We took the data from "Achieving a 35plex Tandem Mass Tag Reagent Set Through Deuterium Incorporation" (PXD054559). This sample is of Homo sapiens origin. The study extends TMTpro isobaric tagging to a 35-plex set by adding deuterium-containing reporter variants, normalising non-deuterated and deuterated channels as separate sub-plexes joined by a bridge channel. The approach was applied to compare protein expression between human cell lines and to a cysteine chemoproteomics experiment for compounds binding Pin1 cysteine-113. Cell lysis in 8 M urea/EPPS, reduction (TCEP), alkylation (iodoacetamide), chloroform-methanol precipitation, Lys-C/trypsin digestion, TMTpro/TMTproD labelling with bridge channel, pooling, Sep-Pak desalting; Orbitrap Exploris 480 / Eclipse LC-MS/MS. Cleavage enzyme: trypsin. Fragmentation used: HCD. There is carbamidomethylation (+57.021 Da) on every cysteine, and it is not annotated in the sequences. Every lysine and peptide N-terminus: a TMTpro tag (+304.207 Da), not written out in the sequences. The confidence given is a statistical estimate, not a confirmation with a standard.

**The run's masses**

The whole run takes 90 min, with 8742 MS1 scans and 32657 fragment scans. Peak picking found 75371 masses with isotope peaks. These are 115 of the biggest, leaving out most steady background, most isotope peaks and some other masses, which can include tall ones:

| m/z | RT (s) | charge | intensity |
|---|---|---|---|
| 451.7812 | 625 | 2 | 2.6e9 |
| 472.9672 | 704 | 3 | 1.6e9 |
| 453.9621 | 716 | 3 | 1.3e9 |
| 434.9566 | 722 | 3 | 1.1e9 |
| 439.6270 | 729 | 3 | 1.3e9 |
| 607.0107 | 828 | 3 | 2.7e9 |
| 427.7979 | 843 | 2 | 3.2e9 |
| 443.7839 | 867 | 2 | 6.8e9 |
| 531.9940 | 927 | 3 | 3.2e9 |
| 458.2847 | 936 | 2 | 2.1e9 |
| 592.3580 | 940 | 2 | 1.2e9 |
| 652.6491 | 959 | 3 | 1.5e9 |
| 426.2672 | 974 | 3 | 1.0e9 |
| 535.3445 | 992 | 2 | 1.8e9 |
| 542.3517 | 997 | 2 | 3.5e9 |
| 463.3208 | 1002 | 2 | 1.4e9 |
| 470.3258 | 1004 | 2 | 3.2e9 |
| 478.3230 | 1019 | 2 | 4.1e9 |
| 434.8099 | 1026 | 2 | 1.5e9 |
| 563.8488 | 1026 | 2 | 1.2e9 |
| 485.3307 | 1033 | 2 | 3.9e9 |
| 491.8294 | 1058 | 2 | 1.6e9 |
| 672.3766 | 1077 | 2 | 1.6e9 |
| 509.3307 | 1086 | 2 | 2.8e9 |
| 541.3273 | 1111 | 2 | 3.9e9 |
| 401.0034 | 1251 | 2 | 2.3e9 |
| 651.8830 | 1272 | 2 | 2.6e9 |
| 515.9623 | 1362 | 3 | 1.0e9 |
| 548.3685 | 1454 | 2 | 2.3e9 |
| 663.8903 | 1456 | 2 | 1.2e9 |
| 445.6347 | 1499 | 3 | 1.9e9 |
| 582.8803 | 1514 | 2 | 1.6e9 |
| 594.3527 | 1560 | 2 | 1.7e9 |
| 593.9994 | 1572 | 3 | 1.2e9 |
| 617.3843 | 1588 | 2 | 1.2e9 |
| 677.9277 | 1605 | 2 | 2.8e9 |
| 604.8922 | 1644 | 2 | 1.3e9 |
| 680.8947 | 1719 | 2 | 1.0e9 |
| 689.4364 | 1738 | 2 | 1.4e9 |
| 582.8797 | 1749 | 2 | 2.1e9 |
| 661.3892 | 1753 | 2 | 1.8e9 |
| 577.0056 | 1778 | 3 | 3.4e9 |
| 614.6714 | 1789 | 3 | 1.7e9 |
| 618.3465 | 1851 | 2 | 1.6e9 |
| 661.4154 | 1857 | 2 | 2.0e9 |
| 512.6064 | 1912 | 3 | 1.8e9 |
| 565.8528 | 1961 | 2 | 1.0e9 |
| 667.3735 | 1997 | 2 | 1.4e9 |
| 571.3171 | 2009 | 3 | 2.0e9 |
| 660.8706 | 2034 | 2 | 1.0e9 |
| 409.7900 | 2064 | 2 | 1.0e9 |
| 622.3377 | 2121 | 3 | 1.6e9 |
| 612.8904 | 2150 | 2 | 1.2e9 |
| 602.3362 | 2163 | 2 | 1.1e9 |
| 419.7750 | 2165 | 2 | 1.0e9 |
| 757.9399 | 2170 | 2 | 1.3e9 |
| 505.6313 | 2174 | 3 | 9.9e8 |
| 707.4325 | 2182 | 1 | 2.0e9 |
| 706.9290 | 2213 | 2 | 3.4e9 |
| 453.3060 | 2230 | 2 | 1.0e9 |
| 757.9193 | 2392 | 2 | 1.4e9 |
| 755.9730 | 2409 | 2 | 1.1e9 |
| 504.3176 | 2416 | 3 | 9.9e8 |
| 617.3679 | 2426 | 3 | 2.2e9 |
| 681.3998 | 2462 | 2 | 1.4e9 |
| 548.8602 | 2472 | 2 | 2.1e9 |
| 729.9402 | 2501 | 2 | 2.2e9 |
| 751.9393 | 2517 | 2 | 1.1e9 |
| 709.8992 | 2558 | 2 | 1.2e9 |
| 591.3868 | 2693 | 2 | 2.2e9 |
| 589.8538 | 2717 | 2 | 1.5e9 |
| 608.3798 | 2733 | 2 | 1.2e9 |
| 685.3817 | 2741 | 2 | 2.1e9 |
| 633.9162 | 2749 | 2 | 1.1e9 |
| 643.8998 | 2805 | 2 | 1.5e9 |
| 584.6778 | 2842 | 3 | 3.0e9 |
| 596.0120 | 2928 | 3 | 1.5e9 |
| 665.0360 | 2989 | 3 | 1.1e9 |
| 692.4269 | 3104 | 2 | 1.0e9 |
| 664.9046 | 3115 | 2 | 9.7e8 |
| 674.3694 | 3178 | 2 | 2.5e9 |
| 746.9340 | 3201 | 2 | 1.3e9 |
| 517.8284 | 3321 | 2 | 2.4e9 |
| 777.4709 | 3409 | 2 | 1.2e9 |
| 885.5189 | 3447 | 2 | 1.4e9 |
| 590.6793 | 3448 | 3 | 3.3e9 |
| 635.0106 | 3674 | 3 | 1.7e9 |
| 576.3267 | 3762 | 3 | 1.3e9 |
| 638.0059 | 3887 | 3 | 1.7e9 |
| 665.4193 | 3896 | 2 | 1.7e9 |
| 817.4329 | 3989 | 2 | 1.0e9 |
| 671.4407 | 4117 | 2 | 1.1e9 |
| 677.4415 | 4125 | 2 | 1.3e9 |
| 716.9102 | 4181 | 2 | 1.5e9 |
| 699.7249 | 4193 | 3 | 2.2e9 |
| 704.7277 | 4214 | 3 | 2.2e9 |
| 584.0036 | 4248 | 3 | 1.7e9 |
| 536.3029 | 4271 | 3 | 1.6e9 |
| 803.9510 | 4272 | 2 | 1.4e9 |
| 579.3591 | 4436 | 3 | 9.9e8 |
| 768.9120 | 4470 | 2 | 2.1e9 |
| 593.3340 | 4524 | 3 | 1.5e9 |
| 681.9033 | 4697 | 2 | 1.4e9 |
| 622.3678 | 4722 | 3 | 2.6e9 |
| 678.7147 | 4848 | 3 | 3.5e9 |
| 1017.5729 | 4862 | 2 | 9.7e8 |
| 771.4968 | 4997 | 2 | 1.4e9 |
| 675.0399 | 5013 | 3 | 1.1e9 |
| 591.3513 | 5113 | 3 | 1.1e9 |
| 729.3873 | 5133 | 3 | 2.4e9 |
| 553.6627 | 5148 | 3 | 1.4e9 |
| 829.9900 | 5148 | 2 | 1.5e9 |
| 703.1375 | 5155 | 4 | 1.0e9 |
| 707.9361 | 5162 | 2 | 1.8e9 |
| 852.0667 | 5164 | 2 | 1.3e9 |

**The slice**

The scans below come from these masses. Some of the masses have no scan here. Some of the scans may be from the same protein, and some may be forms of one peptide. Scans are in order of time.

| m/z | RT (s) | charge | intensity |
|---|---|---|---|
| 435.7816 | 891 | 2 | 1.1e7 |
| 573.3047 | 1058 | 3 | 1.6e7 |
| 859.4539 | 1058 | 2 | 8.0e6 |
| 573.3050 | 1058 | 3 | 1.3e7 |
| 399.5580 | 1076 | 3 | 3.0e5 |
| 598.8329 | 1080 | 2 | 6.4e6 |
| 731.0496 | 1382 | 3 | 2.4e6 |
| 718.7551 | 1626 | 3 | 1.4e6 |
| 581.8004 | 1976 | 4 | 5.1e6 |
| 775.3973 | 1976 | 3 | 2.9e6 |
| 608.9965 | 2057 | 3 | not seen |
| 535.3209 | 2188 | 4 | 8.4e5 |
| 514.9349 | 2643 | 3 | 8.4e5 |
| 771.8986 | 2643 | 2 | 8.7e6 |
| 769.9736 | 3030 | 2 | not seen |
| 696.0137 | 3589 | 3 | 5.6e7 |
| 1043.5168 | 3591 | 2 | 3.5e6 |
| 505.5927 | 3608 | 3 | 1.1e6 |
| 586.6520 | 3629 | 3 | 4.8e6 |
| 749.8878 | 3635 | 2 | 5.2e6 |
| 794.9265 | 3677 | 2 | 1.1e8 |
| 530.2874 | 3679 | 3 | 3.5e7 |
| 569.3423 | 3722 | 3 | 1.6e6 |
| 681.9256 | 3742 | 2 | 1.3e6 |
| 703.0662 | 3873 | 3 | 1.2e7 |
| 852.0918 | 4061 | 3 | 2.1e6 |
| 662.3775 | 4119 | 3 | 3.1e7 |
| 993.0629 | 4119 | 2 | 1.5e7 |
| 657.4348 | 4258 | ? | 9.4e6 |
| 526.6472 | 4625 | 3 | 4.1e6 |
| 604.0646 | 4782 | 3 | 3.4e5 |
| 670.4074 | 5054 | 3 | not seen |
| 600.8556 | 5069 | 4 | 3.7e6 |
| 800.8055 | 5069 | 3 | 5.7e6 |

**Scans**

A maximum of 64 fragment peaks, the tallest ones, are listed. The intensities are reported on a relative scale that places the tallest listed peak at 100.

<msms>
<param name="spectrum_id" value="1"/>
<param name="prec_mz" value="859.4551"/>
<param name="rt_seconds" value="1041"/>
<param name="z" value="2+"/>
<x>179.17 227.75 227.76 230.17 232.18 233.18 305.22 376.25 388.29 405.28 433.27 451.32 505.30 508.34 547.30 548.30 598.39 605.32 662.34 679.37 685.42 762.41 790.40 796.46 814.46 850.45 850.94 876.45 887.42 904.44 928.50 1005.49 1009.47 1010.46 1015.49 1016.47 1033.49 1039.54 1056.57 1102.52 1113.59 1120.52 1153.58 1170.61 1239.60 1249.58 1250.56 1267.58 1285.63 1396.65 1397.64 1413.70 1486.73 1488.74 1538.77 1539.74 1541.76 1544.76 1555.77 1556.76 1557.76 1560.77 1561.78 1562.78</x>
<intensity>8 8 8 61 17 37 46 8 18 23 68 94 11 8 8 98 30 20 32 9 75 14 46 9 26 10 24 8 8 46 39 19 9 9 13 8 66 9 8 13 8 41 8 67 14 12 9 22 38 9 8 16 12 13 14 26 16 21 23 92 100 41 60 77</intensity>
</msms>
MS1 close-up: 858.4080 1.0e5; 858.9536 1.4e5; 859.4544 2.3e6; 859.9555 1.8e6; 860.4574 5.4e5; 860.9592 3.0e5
Sequences that fit:
1) QDGGQNESFK (99%)
Source protein: Probable ATP-dependent RNA helicase DDX46 (DDX46, Q7L014)
Peak assignments: y1 451.32, y2 598.39, y3 685.42, y4 814.46, y5 928.50, y6 1056.57, y7 1113.59, y8 1170.61, y9 1285.63, b1 433.27, b2 548.30, b3 605.32, b4 662.34, b5 790.40, b6 904.44, b7 1033.49, b8 1120.52, b9 1267.58, y4-H2O 796.46, y6-NH3 1039.54, y8-NH3 1153.58, b6-NH3 887.42, b8-H2O 1102.52, b9-H2O 1249.58, b9-NH3 1250.56, a1 405.28, a5 762.41, a6 876.45, a7 1005.49, a9 1239.60, p-H2O²⁺ 850.45, p-NH3²⁺ 850.94, whole tag 305.22

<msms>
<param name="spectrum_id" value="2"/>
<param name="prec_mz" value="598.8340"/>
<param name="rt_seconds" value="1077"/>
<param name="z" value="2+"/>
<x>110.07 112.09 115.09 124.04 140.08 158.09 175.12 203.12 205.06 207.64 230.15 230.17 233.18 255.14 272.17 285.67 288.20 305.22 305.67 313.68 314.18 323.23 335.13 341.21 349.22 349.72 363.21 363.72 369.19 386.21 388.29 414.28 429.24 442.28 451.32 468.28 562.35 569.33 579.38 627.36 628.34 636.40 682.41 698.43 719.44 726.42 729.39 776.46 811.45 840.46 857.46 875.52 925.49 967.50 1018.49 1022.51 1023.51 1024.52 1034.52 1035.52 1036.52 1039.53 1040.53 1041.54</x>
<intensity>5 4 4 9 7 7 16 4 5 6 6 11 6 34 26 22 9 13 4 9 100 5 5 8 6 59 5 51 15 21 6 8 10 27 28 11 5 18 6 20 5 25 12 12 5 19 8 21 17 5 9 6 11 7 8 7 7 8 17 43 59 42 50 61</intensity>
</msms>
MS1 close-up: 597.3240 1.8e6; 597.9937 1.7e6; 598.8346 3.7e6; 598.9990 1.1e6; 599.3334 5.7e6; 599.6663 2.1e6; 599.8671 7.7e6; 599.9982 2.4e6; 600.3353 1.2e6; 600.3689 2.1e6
Sequences that fit:
1) YTIENPR (99%)
Source protein: Staphylococcal nuclease domain-containing protein 1 (SND1, Q7KZF4)
Peak assignments: y1 175.12, y2 272.17, y3 386.21, y5 628.34, y6 729.39, b1 468.28, b2 569.33, b3 682.41, b4 811.45, b5 925.49, y1-NH3 158.09, y2-NH3 255.14, y3-NH3 369.19, y5-H2O²⁺ 305.67, R-NH3 immonium 112.09, whole tag 305.22

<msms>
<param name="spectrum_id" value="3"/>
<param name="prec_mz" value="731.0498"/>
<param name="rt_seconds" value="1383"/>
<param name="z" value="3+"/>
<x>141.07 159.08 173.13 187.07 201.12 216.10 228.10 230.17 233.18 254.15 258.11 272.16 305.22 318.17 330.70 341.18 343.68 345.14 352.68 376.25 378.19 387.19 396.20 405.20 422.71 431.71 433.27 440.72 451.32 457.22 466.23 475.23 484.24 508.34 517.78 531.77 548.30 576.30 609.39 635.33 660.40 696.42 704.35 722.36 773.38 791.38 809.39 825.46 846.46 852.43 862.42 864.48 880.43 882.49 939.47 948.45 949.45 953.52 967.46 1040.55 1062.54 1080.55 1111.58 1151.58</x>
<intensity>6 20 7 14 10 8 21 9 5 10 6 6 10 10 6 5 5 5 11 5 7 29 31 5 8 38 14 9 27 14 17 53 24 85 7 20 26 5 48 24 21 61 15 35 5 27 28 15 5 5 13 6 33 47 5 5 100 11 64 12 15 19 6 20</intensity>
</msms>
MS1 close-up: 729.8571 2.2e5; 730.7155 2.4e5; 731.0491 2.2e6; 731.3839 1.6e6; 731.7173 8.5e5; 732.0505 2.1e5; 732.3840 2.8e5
Sequences that fit:
1) QDSSSASLASAGESTGK (99%)
Source protein: NK-tumor recognition protein (NKTR, P30414)
Peak assignments: y1 451.32, y2 508.34, y3 609.39, y4 696.42, y5 825.46, y6 882.49, y7 953.52, y8 1040.55, y9 1111.58, b1 433.27, b2 548.30, b3 635.33, b4 722.36, b5 809.39, b6 880.43, b7 967.46, b8 1080.55, b9 1151.58, y6-H2O 864.48, b4-H2O 704.35, b5-H2O 791.38, b6-H2O 862.42, b7-H2O 949.45, b8-H2O 1062.54, a6 852.43, a7 939.47, int(SA-H2O) 141.07, int(SA) 159.08, int(SL-CO) 173.13, int(GE) 187.07, int(SL) 201.12, int(SAG) 216.10, int(ASL-H2O) 254.15, int(AGE) 258.11, int(ASL) 272.16, int(SAGE) 345.14, whole tag 305.22

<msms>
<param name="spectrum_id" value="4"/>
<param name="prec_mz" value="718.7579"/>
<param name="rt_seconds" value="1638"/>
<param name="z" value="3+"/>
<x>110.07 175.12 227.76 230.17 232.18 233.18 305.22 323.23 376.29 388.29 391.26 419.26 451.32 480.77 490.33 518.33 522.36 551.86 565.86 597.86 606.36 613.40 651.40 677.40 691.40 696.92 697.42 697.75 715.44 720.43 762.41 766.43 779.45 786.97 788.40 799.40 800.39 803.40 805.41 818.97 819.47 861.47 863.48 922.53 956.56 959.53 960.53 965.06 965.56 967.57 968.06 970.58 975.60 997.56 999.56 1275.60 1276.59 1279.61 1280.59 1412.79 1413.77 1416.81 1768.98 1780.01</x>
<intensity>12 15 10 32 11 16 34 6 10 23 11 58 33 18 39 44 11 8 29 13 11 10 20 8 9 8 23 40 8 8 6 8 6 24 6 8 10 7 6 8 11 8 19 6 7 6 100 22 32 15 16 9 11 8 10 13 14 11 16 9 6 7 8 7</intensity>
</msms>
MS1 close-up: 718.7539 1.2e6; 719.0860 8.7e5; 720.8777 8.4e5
Sequences that fit:
1) NVPM[Oxidation]KPPDEAK (90%)
Source protein: Bromodomain-containing protein 9 (BRD9, Q9H8M2)
Peak assignments: y1 451.32, y2 522.36, y3 651.40, y4 766.43, y5 863.48, y6 960.53, y6²⁺ 480.77, y7²⁺ 696.92, y9²⁺ 818.97, b1 419.26, b2 518.33, b4 762.41, b5²⁺ 597.86, y9-CH4SO²⁺ 786.97, a1 391.26, a2 490.33, p-CH4SO³⁺ 697.42, int(PM[Oxidation]K) 677.40, whole tag 305.22, p-CH4SO³⁺ M+1 697.75, y9²⁺ M+1 819.47

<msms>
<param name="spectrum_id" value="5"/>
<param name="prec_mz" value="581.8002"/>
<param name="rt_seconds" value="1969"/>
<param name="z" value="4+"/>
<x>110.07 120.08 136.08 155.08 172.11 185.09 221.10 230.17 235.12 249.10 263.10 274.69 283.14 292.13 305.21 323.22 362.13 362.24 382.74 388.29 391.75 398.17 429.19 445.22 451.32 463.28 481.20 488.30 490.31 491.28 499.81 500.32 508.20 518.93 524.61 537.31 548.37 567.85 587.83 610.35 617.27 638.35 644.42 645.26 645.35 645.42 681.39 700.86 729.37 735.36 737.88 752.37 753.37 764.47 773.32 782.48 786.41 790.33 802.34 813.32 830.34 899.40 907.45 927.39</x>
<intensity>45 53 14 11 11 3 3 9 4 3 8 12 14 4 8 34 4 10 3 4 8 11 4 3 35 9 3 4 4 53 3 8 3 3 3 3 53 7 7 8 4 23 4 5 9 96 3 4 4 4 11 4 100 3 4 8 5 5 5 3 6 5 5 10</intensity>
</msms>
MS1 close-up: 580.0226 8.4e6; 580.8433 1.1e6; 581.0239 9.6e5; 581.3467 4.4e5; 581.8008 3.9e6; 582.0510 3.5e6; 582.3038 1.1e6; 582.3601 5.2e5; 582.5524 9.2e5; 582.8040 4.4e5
Sequences that fit:
1) GEFDPGQDTYQHPPK (99%)
Source protein: Aconitate hydratase, mitochondrial (ACO2, Q99798)
Peak assignments: y1 451.32, y2 548.37, y2²⁺ 274.69, y3 645.42, y3²⁺ 323.22, y4 782.48, y4²⁺ 391.75, y6²⁺ 537.31, y7²⁺ 587.83, y8²⁺ 645.35, y10²⁺ 737.88, y11²⁺ 786.41, y11³⁺ 524.61, b1 362.24, b2 491.28, b3 638.35, b4 753.37, b6 907.45, y4-H2O 764.47, y9-NH3²⁺ 700.86, y10-NH3²⁺ 729.37, b4-H2O 735.36, a2 463.28, a3 610.35, int(PG) 155.08, int(HP) 235.12, int(FD) 263.10, int(PGQ) 283.14, int(YQ) 292.13, int(DPGQ) 398.17, int(YQH) 429.19, int(QDTY) 508.20, H immonium 110.07, F immonium 120.08, Y immonium 136.08, whole tag 305.21

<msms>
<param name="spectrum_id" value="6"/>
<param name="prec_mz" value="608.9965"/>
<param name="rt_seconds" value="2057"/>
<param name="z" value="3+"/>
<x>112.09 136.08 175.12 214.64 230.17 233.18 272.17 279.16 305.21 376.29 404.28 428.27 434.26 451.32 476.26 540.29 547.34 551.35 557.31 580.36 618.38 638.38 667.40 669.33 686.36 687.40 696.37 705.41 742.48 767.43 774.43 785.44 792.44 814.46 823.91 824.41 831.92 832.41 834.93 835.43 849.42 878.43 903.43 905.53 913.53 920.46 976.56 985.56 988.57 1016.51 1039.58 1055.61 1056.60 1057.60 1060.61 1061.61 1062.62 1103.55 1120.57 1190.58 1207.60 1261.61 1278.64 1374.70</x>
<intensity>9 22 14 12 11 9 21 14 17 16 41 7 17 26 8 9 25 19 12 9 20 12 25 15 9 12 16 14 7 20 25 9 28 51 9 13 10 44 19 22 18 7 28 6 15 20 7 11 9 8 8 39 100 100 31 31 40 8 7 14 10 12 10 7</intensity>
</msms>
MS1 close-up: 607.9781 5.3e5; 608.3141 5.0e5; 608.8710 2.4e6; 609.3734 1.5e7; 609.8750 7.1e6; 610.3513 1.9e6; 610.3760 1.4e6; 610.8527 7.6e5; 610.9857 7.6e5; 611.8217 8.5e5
Sequences that fit:
1) ELASSLAYEERPR (99%)
Source protein: Leucine zipper putative tumor suppressor 1 (LZTS1, Q9Y250)
Peak assignments: y1 175.12, y2 272.17, y3 428.27, y3²⁺ 214.64, y4 557.31, y4²⁺ 279.16, y5 686.36, y6 849.42, y7 920.46, y9 1120.57, y10 1207.60, y11 1278.64, y12²⁺ 696.37, b1 434.26, b2 547.34, b3 618.38, b4 705.41, b5 792.44, b6 905.53, b7 976.56, y4-NH3 540.29, y5-NH3 669.33, y7-NH3 903.43, y8-NH3 1016.51, y9-NH3 1103.55, y10-NH3 1190.58, y11-NH3 1261.61, y12-NH3 1374.70, b4-H2O 687.40, b5-H2O 774.43, R-NH3 immonium 112.09, Y immonium 136.08, whole tag 305.21

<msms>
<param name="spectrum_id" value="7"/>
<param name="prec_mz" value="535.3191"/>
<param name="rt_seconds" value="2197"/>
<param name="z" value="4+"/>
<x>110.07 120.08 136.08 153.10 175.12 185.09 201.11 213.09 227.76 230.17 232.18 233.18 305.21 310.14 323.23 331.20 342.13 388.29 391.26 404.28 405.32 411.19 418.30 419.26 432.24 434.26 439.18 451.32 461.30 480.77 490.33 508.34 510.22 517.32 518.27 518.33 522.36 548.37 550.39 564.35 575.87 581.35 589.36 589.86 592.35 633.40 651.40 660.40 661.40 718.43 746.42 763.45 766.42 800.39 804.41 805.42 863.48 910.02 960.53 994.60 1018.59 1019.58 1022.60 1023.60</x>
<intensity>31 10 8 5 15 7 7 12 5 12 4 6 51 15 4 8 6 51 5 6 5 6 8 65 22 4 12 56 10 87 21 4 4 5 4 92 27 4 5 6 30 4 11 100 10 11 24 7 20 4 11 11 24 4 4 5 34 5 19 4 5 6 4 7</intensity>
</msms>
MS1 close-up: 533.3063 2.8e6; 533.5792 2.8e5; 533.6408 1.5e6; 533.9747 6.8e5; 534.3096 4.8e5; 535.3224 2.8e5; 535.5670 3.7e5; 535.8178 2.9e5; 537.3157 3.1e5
Compared with scan 4, the neutral mass is about 16.00 Da lighter. Recurring here: that scan's b2, y1, y2, y3, y4, y5, y6 and y6²⁺. Shifted by that mass, divided by the ion's charge: scan 4's b4 to 746.42, b5²⁺ to 589.86.
Sequences that fit:
1) NVPMKPPDEAK (99%)
Source protein: Bromodomain-containing protein 9 (BRD9, Q9H8M2)
Peak assignments: y1 451.32, y2 522.36, y3 651.40, y4 766.42, y5 863.48, y5²⁺ 432.24, y6 960.53, y6²⁺ 480.77, b1 419.26, b2 518.33, b4 746.42, b5²⁺ 589.86, b5-NH3²⁺ 581.35, a1 391.26, a2 490.33, a4 718.43, int(PD-CO) 185.09, int(PD) 213.09, int(PPD) 310.14, int(PDE) 342.13, int(PPDE) 439.18, int(PPDEA) 510.22, int(MK) 564.35, int(PMK) 661.40, whole tag 305.21

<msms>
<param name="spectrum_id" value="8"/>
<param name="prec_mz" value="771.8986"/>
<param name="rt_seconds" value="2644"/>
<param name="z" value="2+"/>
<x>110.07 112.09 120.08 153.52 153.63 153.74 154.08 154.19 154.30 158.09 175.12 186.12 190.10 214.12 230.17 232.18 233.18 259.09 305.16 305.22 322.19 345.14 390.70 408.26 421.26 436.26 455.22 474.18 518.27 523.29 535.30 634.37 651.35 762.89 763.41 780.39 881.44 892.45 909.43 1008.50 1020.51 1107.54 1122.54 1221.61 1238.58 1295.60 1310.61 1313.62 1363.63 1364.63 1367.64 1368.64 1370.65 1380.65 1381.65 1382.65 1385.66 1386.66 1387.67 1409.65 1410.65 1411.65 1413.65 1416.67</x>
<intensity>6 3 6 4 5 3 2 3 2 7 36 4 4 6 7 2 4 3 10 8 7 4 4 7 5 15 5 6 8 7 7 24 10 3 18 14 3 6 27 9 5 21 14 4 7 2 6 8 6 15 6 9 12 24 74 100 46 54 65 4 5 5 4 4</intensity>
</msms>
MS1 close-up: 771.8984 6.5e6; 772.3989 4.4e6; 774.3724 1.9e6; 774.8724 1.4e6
Sequences that fit:
1) MSQEEVNVFR (99%)
Source protein: Probable ATP-dependent RNA helicase DDX46 (DDX46, Q7L014)
Peak assignments: y1 175.12, y2 322.19, y3 421.26, y4 535.30, y5 634.37, y6 763.41, y7 892.45, y8 1020.51, y9 1107.54, b1 436.26, b2 523.29, b3 651.35, b4 780.39, b5 909.43, b6 1008.50, b7 1122.54, b8 1221.61, y1-NH3 158.09, y2-NH3 305.16, y4-NH3 518.27, a1 408.26, a5 881.44, p-H2O²⁺ 762.89, int(SQE) 345.14, int(SQEE) 474.18, R-NH3 immonium 112.09, F immonium 120.08, whole tag 305.22

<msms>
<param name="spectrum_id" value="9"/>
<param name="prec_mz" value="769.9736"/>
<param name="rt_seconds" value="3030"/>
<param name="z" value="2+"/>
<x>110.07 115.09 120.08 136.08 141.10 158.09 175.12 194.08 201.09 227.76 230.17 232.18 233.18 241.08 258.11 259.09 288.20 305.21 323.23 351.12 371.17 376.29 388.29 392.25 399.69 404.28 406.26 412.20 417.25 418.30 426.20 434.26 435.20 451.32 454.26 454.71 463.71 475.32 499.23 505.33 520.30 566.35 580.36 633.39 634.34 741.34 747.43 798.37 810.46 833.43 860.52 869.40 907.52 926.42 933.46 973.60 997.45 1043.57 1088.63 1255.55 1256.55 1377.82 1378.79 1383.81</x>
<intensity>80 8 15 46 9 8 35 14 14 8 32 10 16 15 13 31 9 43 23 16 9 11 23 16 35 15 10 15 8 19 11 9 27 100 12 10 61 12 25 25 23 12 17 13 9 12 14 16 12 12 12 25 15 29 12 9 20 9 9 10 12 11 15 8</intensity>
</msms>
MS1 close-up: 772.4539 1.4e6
Sequences that fit:
1) SQINLIDK (99%)
Source protein: NK-tumor recognition protein (NKTR, P30414)
Peak assignments: y1 451.32, y2 566.35, b1 392.25, b2 520.30, b3 633.39, b4 747.43, b5 860.52, b6 973.60, b7 1088.63, whole tag 305.21

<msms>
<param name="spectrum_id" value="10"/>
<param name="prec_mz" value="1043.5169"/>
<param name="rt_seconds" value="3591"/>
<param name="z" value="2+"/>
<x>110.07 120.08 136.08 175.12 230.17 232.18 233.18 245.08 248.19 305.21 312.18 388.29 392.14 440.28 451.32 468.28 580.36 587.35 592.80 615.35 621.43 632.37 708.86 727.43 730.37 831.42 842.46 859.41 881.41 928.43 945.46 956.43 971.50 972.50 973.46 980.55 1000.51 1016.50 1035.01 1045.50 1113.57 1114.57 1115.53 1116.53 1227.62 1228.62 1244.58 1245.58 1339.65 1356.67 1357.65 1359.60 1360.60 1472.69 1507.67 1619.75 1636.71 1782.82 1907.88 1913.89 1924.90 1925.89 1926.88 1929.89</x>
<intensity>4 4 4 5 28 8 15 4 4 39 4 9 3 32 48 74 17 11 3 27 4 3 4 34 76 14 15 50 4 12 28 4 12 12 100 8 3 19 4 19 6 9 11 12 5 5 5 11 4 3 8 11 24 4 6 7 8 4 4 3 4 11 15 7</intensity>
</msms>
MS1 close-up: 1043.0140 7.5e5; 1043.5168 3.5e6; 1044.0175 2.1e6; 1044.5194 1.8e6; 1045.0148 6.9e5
Sequences that fit:
1) YFDENAAEDFEK (99%)
Source protein: Ubiquitin carboxyl-terminal hydrolase 15 (USP15, Q9Y4E8)
Peak assignments: y1 451.32, y2 580.36, y3 727.43, y4 842.46, y5 971.50, y7 1113.57, y8 1227.62, y9 1356.67, b1 468.28, b2 615.35, b3 730.37, b4 859.41, b5 973.46, b7 1115.53, b8 1244.58, b9 1359.60, b5-NH3 956.43, a1 440.28, a2 587.35, a4 831.42, a5 945.46, int(DE) 245.08, int(FDE) 392.14, F immonium 120.08, Y immonium 136.08, whole tag 305.21, y5 M+1 972.50, b7 M+1 1116.53, y8 M+1 1228.62

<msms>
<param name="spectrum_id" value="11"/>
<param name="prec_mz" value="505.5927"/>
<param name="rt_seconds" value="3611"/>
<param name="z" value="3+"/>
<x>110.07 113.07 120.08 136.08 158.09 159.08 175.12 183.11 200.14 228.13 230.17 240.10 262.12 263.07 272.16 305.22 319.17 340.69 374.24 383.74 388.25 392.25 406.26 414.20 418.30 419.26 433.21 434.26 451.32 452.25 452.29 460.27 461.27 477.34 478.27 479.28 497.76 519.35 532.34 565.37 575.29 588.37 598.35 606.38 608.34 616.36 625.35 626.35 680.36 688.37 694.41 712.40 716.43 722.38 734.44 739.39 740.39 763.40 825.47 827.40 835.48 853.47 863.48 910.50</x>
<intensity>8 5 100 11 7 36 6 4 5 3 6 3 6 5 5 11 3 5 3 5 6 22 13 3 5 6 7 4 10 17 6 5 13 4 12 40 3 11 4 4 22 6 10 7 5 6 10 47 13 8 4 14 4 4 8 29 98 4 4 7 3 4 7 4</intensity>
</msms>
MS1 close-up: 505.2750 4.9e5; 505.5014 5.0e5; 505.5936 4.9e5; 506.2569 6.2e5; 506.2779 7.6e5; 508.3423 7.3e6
Sequences that fit:
1) M[Oxidation]IDM[Oxidation]LAANSGR (90%)
Source protein: Probable ATP-dependent RNA helicase DDX46 (DDX46, Q7L014)
Peak assignments: y1 175.12, y3 319.17, y4 433.21, y6 575.29, y7 688.37, b1 452.25, b3 680.36, b4 827.40, y1-NH3 158.09, b3-CH4SO 616.36, b4-CH4SO 763.40, whole tag 305.22

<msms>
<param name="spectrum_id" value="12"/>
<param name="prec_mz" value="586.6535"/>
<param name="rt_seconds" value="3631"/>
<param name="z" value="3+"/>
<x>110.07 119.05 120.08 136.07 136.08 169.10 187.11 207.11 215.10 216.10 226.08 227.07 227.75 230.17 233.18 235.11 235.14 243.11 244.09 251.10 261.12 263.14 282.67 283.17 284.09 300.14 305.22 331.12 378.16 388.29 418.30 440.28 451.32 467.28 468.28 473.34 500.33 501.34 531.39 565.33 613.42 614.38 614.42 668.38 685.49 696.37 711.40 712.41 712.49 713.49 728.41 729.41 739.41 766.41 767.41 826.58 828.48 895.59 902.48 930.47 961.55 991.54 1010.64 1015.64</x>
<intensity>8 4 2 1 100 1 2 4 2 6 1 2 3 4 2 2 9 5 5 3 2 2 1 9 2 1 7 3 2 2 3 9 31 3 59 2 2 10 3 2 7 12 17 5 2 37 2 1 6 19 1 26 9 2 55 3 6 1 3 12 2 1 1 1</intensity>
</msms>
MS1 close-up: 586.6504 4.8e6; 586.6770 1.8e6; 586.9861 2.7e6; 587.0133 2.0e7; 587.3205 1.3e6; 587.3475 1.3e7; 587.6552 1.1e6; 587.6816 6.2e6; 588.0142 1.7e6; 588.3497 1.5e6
Sequences that fit:
1) YPMAYVDYK (99%)
Source protein: Mitochondrial import receptor subunit TOM34 (TOMM34, Q15785)
Peak assignments: y1 451.32, y2 614.38, y3 729.41, y4 828.48, y5 991.54, b1 468.28, b2 565.33, b3 696.37, b4 767.41, b5 930.47, y3-H2O 711.40, a1 440.28, a3 668.38, a4 739.41, a5 902.48, int(VD-CO) 187.11, int(AY-CO) 207.11, int(VD) 215.10, int(AY) 235.11, int(YV-CO) 235.14, int(YV) 263.14, int(PMA) 300.14, int(YVD) 378.16, Y immonium 136.08, whole tag 305.22

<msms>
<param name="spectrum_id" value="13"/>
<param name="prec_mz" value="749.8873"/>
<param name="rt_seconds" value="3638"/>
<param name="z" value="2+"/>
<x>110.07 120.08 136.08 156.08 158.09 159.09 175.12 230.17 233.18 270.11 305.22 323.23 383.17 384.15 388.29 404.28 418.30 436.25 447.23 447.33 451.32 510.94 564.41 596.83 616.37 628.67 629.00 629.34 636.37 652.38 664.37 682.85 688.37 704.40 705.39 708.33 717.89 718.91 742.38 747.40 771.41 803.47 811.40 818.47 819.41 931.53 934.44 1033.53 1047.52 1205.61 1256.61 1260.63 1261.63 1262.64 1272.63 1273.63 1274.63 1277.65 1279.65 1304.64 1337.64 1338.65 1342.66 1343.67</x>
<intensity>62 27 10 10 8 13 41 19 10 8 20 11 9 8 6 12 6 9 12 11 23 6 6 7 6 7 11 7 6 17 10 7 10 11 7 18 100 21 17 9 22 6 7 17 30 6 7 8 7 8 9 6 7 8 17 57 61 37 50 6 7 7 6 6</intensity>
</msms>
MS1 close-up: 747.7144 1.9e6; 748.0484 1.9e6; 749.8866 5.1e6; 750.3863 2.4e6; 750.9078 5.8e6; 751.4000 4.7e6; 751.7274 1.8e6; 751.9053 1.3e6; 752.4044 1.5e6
Compared with scan 11, the neutral mass is about 16.00 Da lighter. Shared peaks include scan 11's y1 and y7. Moved by the same mass: that scan's b4 to 811.40.
Sequences that fit:
1) M[Oxidation]IDMLAANSGR (85%)
2) MIDM[Oxidation]LAANSGR (5%)
The peaks do not settle the modification site.
Source protein: Probable ATP-dependent RNA helicase DDX46 (DDX46, Q7L014)
Peak assignments under the best match: y1 175.12, y7 688.37, y8 819.41, y9 934.44, y10 1047.52, b4 811.40, y1-NH3 158.09, b3-CH4SO 616.37, b4-CH4SO 747.40, b6-CH4SO 931.53, a3 652.38, p-CH4SO²⁺ 717.89, whole tag 305.22

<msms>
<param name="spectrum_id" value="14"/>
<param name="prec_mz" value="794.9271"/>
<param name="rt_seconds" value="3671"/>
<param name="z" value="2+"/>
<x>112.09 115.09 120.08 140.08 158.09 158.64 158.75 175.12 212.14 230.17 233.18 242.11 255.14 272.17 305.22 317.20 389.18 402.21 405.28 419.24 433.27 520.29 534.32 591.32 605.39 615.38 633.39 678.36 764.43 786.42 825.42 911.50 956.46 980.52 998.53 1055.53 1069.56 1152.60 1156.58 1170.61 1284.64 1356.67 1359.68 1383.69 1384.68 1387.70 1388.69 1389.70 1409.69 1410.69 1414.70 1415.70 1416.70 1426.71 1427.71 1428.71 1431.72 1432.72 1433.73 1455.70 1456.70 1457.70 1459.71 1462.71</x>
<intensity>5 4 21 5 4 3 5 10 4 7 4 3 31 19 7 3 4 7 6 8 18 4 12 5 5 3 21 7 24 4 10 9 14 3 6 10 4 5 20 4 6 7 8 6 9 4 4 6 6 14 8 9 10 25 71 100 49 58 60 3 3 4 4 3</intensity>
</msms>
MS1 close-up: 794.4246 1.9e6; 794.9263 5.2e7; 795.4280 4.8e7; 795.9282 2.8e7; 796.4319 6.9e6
Sequences that fit:
1) QTVMFSATFPR (99%)
Source protein: Probable ATP-dependent RNA helicase DDX46 (DDX46, Q7L014)
Peak assignments: y1 175.12, y2 272.17, y3 419.24, y4 520.29, y5 591.32, y6 678.36, y7 825.42, y8 956.46, y9 1055.53, y10 1156.58, b1 433.27, b2 534.32, b3 633.39, b4 764.43, b5 911.50, b6 998.53, b7 1069.56, b8 1170.61, y1-NH3 158.09, y2-NH3 255.14, y3-NH3 402.21, b3-H2O 615.38, b6-H2O 980.52, b8-H2O 1152.60, a1 405.28, a3 605.39, p-NH3²⁺ 786.42, R-NH3 immonium 112.09, F immonium 120.08, whole tag 305.22

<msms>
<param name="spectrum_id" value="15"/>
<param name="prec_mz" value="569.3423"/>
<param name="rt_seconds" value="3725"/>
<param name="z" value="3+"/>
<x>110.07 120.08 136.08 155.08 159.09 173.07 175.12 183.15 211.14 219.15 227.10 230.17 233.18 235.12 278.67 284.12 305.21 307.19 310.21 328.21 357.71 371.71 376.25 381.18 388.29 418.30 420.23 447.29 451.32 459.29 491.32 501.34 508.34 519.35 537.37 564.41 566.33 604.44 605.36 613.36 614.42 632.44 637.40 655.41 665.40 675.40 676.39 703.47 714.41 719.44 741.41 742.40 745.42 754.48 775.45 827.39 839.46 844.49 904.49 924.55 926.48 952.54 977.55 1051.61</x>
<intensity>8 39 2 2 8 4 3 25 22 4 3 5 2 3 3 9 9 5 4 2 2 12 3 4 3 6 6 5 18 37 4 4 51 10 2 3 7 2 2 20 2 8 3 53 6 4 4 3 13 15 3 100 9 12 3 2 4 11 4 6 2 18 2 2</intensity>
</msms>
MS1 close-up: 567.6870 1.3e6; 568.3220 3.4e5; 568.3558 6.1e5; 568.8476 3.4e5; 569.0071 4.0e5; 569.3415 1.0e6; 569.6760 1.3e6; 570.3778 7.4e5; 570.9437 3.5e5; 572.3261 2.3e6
Sequences that fit:
1) PGPGEPLVFGK (99%)
Source protein: Branched-chain-amino-acid aminotransferase, mitochondrial (BCAT2, O15382)
Peak assignments: y1 451.32, y2 508.34, y3 655.41, y3²⁺ 328.21, y4 754.48, b2 459.29, b4 613.36, b5 742.40, b6 839.46, b7 952.54, b8 1051.61, y2-NH3 491.32, y3-H2O 637.40, a5 714.41, a7 924.55, int(GP) 155.08, int(PL-CO) 183.15, int(PL) 211.14, int(EP) 227.10, int(PGE) 284.12, int(PLV) 310.21, int(PGEP) 381.18, F immonium 120.08, whole tag 305.21

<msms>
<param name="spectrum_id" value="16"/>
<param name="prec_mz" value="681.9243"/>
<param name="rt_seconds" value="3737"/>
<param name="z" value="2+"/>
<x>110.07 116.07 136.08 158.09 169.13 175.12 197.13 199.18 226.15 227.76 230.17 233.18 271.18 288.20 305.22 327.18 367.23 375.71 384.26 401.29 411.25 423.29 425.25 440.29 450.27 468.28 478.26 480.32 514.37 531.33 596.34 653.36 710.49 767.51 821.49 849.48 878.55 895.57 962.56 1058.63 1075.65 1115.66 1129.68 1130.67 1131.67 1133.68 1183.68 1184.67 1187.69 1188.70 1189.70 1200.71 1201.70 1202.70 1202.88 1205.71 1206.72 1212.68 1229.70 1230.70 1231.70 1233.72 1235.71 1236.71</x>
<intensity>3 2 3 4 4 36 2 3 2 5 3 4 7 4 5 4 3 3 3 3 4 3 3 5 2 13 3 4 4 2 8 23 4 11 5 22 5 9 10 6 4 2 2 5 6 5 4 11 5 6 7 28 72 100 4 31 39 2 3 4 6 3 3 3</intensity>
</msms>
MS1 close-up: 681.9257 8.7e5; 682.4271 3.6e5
Sequences that fit:
1) YQGPVLLIR (99%)
Source protein: Phosphatidylserine lipase ABHD16A (ABHD16A, O95870)
Peak assignments: y1 175.12, y2 288.20, y3 401.29, y4 514.37, y6 710.49, y7 767.51, y7²⁺ 384.26, y8 895.57, b1 468.28, b2 596.34, b3 653.36, b5 849.48, b6 962.56, b7 1075.65, y1-NH3 158.09, y2-NH3 271.18, y8-NH3 878.55, b7-NH3 1058.63, a1 440.29, a5 821.49, int(GPVL) 367.23, int(PVLL) 423.29, Y immonium 136.08, whole tag 305.22

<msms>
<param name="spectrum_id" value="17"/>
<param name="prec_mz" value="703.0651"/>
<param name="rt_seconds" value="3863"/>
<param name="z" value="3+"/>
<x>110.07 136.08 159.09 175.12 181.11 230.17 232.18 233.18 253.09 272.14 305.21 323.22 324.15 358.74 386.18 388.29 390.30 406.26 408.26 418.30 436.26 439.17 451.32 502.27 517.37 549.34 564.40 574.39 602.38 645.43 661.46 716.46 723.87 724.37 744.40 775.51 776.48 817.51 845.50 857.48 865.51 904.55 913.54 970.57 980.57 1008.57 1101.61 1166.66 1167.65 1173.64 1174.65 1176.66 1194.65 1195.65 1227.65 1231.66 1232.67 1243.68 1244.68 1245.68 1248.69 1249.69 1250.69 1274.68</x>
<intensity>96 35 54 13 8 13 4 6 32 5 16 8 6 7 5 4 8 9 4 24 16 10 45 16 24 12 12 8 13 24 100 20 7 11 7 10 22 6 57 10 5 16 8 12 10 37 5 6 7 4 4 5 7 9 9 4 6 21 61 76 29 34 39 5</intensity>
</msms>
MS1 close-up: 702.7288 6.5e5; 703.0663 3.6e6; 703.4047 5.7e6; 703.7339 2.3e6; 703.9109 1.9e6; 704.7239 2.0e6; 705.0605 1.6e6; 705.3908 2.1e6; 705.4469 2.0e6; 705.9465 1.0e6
Sequences that fit:
1) LVQAEYWHDPIK (99%)
Source protein: Palmitoyl-protein thioesterase 1 (PPT1, P50897)
Peak assignments: y1 451.32, y2 564.40, y3 661.46, y4 776.48, y5 913.54, b1 418.30, b2 517.37, b3 645.43, b4 716.46, b5 845.50, b6 1008.57, b7 1194.65, b9²⁺ 723.87, y7-H2O 1244.68, a1 390.30, a5 817.51, a6 980.57, a7 1166.66, int(HD) 253.09, int(WH) 324.15, int(WHD) 439.17, H immonium 110.07, Y immonium 136.08, W immonium 159.09, whole tag 305.21, b9²⁺ M+1 724.37, a7 M+1 1167.65, b7 M+1 1195.65, y7-H2O M+1 1245.68
Looks chimeric with: MILLEVNNR, charge 2, m/z 703.41; its peaks: y1 175.12, y4 502.27, b2 549.34, y6 744.40, b4 775.51, y7 857.48, b5 904.55, y8 970.57

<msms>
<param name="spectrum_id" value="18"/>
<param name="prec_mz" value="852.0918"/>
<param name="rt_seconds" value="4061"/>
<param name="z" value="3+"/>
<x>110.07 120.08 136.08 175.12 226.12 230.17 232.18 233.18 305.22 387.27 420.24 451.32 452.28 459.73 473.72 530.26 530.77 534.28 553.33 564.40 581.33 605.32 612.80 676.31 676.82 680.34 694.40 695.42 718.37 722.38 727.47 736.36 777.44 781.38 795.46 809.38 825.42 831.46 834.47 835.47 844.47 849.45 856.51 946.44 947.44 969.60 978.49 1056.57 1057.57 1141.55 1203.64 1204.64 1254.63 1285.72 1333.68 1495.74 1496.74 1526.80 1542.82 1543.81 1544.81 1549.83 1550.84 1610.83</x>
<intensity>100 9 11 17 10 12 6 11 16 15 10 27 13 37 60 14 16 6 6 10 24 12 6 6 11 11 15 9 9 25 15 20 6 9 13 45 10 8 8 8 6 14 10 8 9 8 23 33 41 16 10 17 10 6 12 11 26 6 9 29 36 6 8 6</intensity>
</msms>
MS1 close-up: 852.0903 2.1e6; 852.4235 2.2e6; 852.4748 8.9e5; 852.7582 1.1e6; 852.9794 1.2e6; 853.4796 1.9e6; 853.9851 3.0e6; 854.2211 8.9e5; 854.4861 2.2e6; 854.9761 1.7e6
Sequences that fit:
1) NTCEHIYEFPQLSEDVIR (99%)
Source protein: Protein unc-119 homolog B (UNC119B, A6NIH7)
Peak assignments: y1 175.12, y3 387.27, y6 718.37, y7 831.46, y9 1056.57, y10 1203.64, y12 1495.74, b3 680.34, b4 809.38, b5 946.44, b5²⁺ 473.72, b6²⁺ 530.26, b8²⁺ 676.31, a4 781.38, H immonium 110.07, F immonium 120.08, Y immonium 136.08, whole tag 305.22, b6²⁺ M+1 530.77, b5 M+1 947.44, y9 M+1 1057.57

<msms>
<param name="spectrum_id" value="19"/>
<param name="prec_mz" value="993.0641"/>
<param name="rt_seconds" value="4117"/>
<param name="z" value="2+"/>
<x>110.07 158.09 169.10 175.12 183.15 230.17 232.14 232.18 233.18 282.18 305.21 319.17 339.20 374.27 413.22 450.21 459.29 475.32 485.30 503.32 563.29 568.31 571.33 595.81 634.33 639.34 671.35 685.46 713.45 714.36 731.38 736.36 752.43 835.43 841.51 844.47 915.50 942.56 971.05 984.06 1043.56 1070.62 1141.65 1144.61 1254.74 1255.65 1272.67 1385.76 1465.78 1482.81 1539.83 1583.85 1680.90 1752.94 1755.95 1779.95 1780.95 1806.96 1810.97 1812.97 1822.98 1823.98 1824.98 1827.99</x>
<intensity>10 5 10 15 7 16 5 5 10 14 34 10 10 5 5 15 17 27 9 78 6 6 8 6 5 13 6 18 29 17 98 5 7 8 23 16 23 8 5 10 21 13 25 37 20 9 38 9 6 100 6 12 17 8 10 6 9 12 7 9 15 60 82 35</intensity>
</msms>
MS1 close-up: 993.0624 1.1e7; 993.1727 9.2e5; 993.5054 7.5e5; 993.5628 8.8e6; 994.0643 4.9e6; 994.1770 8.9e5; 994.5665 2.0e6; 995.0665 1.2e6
Sequences that fit:
1) PTPIQTQAIPAIMSGR (99%)
Source protein: Probable ATP-dependent RNA helicase DDX46 (DDX46, Q7L014)
Peak assignments: y1 175.12, y2 232.14, y3 319.17, y4 450.21, y5 563.29, y6 634.33, y7 731.38, y8 844.47, y9 915.50, y10 1043.56, y11 1144.61, y12 1272.67, y13 1385.76, y14 1482.81, y15 1583.85, b2 503.32, b4 713.45, b5 841.51, b6 942.56, b7 1070.62, b8 1141.65, b9 1254.74, y1-NH3 158.09, y7-NH3 714.36, y12-NH3 1255.65, y14-NH3 1465.78, b2-H2O 485.30, a1 374.27, a2 475.32, a4 685.46, p-H2O²⁺ 984.06, int(PA) 169.10, int(AIP) 282.18, int(PIQ) 339.20, int(PAIM) 413.22, int(PIQTQ) 568.31, int(PIQTQA) 639.34, whole tag 305.21

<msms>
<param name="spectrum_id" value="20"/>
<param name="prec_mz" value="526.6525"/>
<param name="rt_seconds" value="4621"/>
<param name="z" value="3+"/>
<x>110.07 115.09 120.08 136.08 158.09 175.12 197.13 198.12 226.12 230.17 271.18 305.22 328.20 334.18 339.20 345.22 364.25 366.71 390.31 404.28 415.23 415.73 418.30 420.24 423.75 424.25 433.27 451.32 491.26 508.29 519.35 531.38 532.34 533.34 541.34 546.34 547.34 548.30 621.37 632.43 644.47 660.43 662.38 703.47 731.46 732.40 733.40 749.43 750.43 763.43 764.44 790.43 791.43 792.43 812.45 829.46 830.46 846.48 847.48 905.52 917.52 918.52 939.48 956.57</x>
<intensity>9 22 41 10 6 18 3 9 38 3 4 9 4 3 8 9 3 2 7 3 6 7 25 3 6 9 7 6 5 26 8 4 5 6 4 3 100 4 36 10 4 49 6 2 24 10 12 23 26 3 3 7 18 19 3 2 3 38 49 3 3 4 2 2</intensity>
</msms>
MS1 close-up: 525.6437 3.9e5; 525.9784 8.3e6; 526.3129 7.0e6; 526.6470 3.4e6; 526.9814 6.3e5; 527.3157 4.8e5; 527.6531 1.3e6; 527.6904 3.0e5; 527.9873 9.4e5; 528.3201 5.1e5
Sequences that fit:
1) LEIAPQIYGLR with an M+1 precursor (99%)
Source protein: TBC1 domain family member 5 (TBC1D5, Q92609)
Peak assignments: y1 175.12, y3 345.22, y4 508.29, y5 621.37, y6 749.43, y7 846.48, y7²⁺ 423.75, y8 917.52, b1 418.30, b2 547.34, b3 660.43, b4 731.46, b6 956.57, y1-NH3 158.09, y2-NH3 271.18, y3-NH3 328.20, y4-NH3 491.26, y6-NH3 732.40, y7-NH3 829.46, y7-NH3²⁺ 415.23, a1 390.31, a2 519.35, a3 632.43, a4 703.47, int(PQ-CO) 198.12, int(PQ) 226.12, int(IYG) 334.18, int(PQI) 339.20, Y immonium 136.08, whole tag 305.22, y7-NH3²⁺ M+1 415.73, y7²⁺ M+1 424.25, y6-NH3 M+1 733.40, y6 M+1 750.43, y7-NH3 M+1 830.46, y7 M+1 847.48, y8 M+1 918.52

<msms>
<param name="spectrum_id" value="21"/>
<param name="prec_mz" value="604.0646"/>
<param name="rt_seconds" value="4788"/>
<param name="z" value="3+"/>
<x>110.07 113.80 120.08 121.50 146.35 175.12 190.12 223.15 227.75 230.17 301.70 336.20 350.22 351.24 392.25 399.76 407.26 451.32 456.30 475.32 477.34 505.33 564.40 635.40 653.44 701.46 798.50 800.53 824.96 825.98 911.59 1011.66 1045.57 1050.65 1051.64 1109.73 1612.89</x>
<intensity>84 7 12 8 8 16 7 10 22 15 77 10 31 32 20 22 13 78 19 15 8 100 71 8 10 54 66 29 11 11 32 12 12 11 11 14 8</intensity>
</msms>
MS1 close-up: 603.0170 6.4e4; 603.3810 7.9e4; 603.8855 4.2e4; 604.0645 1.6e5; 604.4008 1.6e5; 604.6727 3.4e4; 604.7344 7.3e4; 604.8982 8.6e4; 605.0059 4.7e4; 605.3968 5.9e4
Sequences that fit:
1) SLPPVLVVHLK (99%)
Source protein: Ubiquitin carboxyl-terminal hydrolase 15 (USP15, Q9Y4E8)
Peak assignments: y1 451.32, y2 564.40, y3 701.46, y3²⁺ 351.24, y4 800.53, y9²⁺ 653.44, b1 392.25, b2 505.33, b5 798.50, b6 911.59, b8 1109.73, a2 477.34, int(VVH) 336.20, int(VHL) 350.22, int(LPPV) 407.26, H immonium 110.07

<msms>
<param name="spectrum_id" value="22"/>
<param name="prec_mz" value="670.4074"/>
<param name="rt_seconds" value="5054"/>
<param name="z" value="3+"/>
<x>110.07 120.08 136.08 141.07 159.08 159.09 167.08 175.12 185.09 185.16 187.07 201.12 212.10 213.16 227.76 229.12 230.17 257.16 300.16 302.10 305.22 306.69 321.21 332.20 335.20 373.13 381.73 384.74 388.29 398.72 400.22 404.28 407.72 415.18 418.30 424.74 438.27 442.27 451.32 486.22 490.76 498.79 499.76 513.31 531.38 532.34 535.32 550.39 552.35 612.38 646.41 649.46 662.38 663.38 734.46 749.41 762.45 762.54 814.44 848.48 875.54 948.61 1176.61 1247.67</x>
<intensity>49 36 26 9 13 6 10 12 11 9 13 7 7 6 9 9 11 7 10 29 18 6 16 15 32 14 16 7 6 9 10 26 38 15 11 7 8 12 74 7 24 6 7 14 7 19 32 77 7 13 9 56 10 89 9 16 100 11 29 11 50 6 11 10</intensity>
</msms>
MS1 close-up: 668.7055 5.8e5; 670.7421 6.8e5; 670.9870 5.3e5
Sequences that fit:
1) VMQVLN[Deamidated]ADAIVVK (60%)
2) VMQVLNADAIVVK with an M+1 precursor (25%)
A deamidated peptide is hard to tell from a heavier isotope of the unmodified one.
Source protein: Staphylococcal nuclease domain-containing protein 1 (SND1, Q7KZF4)
Peak assignments under the best match: y1 451.32, y2 550.39, y3 649.46, y4 762.54, y6 948.61, b1 404.28, b2 535.32, b3 663.38, b4 762.45, b5 875.54, b9 1247.67, a4 734.46, int(N[Deamidated]A-CO) 159.08, int(VL-CO) 185.16, int(N[Deamidated]A) 187.07, int(LN[Deamidated]-CO) 201.12, int(VL) 213.16, int(LN[Deamidated]) 229.12, int(LN[Deamidated]A) 300.16, int(N[Deamidated]AD) 302.10, int(N[Deamidated]ADA) 373.13, int(LN[Deamidated]AD) 415.18, whole tag 305.22

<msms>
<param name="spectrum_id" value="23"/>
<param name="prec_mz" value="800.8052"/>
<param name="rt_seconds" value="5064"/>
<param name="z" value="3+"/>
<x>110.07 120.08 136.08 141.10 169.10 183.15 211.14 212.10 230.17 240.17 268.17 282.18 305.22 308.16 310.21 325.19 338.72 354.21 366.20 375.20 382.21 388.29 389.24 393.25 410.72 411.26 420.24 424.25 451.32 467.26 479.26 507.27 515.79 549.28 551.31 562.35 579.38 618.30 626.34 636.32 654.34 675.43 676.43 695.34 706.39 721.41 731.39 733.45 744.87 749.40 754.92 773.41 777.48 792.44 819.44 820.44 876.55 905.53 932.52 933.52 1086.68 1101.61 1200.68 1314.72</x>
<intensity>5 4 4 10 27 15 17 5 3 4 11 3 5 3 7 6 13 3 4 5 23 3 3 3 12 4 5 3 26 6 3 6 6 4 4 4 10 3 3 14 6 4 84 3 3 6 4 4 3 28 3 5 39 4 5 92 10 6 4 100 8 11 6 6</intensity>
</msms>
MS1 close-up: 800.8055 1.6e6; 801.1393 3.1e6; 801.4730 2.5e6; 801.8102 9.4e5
Sequences that fit:
1) DESLALPAVNPLVTPQK (99%)
Source protein: Dedicator of cytokinesis protein 9 (DOCK9, Q9BZ29)
Peak assignments: y1 451.32, y2 579.38, y3 676.43, y3²⁺ 338.72, y4 777.48, y4²⁺ 389.24, y5 876.55, y7 1086.68, b1 420.24, b2 549.28, b3 636.32, b4 749.40, b5 820.44, b6 933.52, b8 1101.61, b9 1200.68, b10 1314.72, y2-NH3 562.35, b3-H2O 618.30, b4-H2O 731.39, a4 721.41, a5 792.44, a6 905.53, int(PA-CO) 141.10, int(PA) 169.10, int(LP-CO) 183.15, int(LP) 211.14, int(NP) 212.10, int(PAV) 268.17, int(ALP) 282.18, int(PLV) 310.21, int(NPL) 325.19, int(PAVN) 382.21, int(PLVT) 411.26, int(VNPL) 424.25, int(PAVNP) 479.26, whole tag 305.22

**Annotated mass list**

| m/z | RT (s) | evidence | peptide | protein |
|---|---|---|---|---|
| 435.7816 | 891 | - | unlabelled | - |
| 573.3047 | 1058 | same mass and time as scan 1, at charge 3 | QDGGQNESFK | DDX46 |
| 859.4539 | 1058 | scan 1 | QDGGQNESFK | DDX46 |
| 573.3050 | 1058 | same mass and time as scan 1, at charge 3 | QDGGQNESFK | DDX46 |
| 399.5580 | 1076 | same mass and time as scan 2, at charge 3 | YTIENPR | SND1 |
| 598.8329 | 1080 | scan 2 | YTIENPR | SND1 |
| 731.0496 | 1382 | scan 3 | QDSSSASLASAGESTGK | NKTR |
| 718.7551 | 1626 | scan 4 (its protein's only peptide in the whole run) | NVPM[Oxidation]KPPDEAK | BRD9 (rests on one peptide) |
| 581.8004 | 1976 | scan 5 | GEFDPGQDTYQHPPK | ACO2 |
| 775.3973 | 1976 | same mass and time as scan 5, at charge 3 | GEFDPGQDTYQHPPK | ACO2 |
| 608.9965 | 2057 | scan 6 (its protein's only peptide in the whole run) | ELASSLAYEERPR | LZTS1 (rests on one peptide) |
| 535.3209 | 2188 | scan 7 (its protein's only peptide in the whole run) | NVPMKPPDEAK | BRD9 (rests on one peptide) |
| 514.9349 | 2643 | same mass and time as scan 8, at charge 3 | MSQEEVNVFR | DDX46 |
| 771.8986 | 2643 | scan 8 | MSQEEVNVFR | DDX46 |
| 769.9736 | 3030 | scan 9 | SQINLIDK | NKTR |
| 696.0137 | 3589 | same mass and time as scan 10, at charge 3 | YFDENAAEDFEK | USP15 |
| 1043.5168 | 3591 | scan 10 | YFDENAAEDFEK | USP15 |
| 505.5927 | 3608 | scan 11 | M[Oxidation]IDM[Oxidation]LAANSGR | DDX46 |
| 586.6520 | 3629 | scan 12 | YPMAYVDYK | TOMM34 |
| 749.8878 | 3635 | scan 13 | M[Oxidation]IDMLAANSGR (site uncertain) | DDX46 |
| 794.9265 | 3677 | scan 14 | QTVMFSATFPR | DDX46 |
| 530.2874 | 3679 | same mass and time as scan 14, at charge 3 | QTVMFSATFPR | DDX46 |
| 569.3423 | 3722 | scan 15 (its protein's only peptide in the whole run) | PGPGEPLVFGK | BCAT2 (rests on one peptide) |
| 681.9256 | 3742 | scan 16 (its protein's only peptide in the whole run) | YQGPVLLIR | ABHD16A (rests on one peptide) |
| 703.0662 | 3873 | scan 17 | LVQAEYWHDPIK | PPT1 |
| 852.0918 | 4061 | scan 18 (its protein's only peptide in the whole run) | NTCEHIYEFPQLSEDVIR | UNC119B (rests on one peptide) |
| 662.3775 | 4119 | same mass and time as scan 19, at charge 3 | PTPIQTQAIPAIMSGR | DDX46 |
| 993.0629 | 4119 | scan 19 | PTPIQTQAIPAIMSGR | DDX46 |
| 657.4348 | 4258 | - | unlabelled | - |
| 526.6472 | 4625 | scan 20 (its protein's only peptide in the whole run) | LEIAPQIYGLR with an M+1 precursor | TBC1D5 (rests on one peptide) |
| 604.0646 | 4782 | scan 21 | SLPPVLVVHLK | USP15 |
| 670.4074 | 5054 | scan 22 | VMQVLN[Deamidated]ADAIVVK (uncertain) | SND1 |
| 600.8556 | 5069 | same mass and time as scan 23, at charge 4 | DESLALPAVNPLVTPQK | DOCK9 |
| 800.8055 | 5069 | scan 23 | DESLALPAVNPLVTPQK | DOCK9 |

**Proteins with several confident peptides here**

- Scans 1, 8, 11, 13, 14 and 19: 5 peptides of Probable ATP-dependent RNA helicase DDX46 (DDX46, Q7L014). These scans cover residues 345-354, 395-410, 506-516, 555-565 and 921-930 of its 1031 residues.
- Scans 2 and 22: 2 peptides of Staphylococcal nuclease domain-containing protein 1 (SND1, Q7KZF4). These scans cover residues 178-184 and 347-359 of its 910 residues.
- Scans 3 and 9: 2 peptides of NK-tumor recognition protein (NKTR, P30414). These scans cover residues 1194-1210 and 1217-1224 of its 1462 residues.
- Scans 10 and 21: 2 peptides of Ubiquitin carboxyl-terminal hydrolase 15 (USP15, Q9Y4E8). These scans cover residues 761-772 and 826-836 of its 981 residues.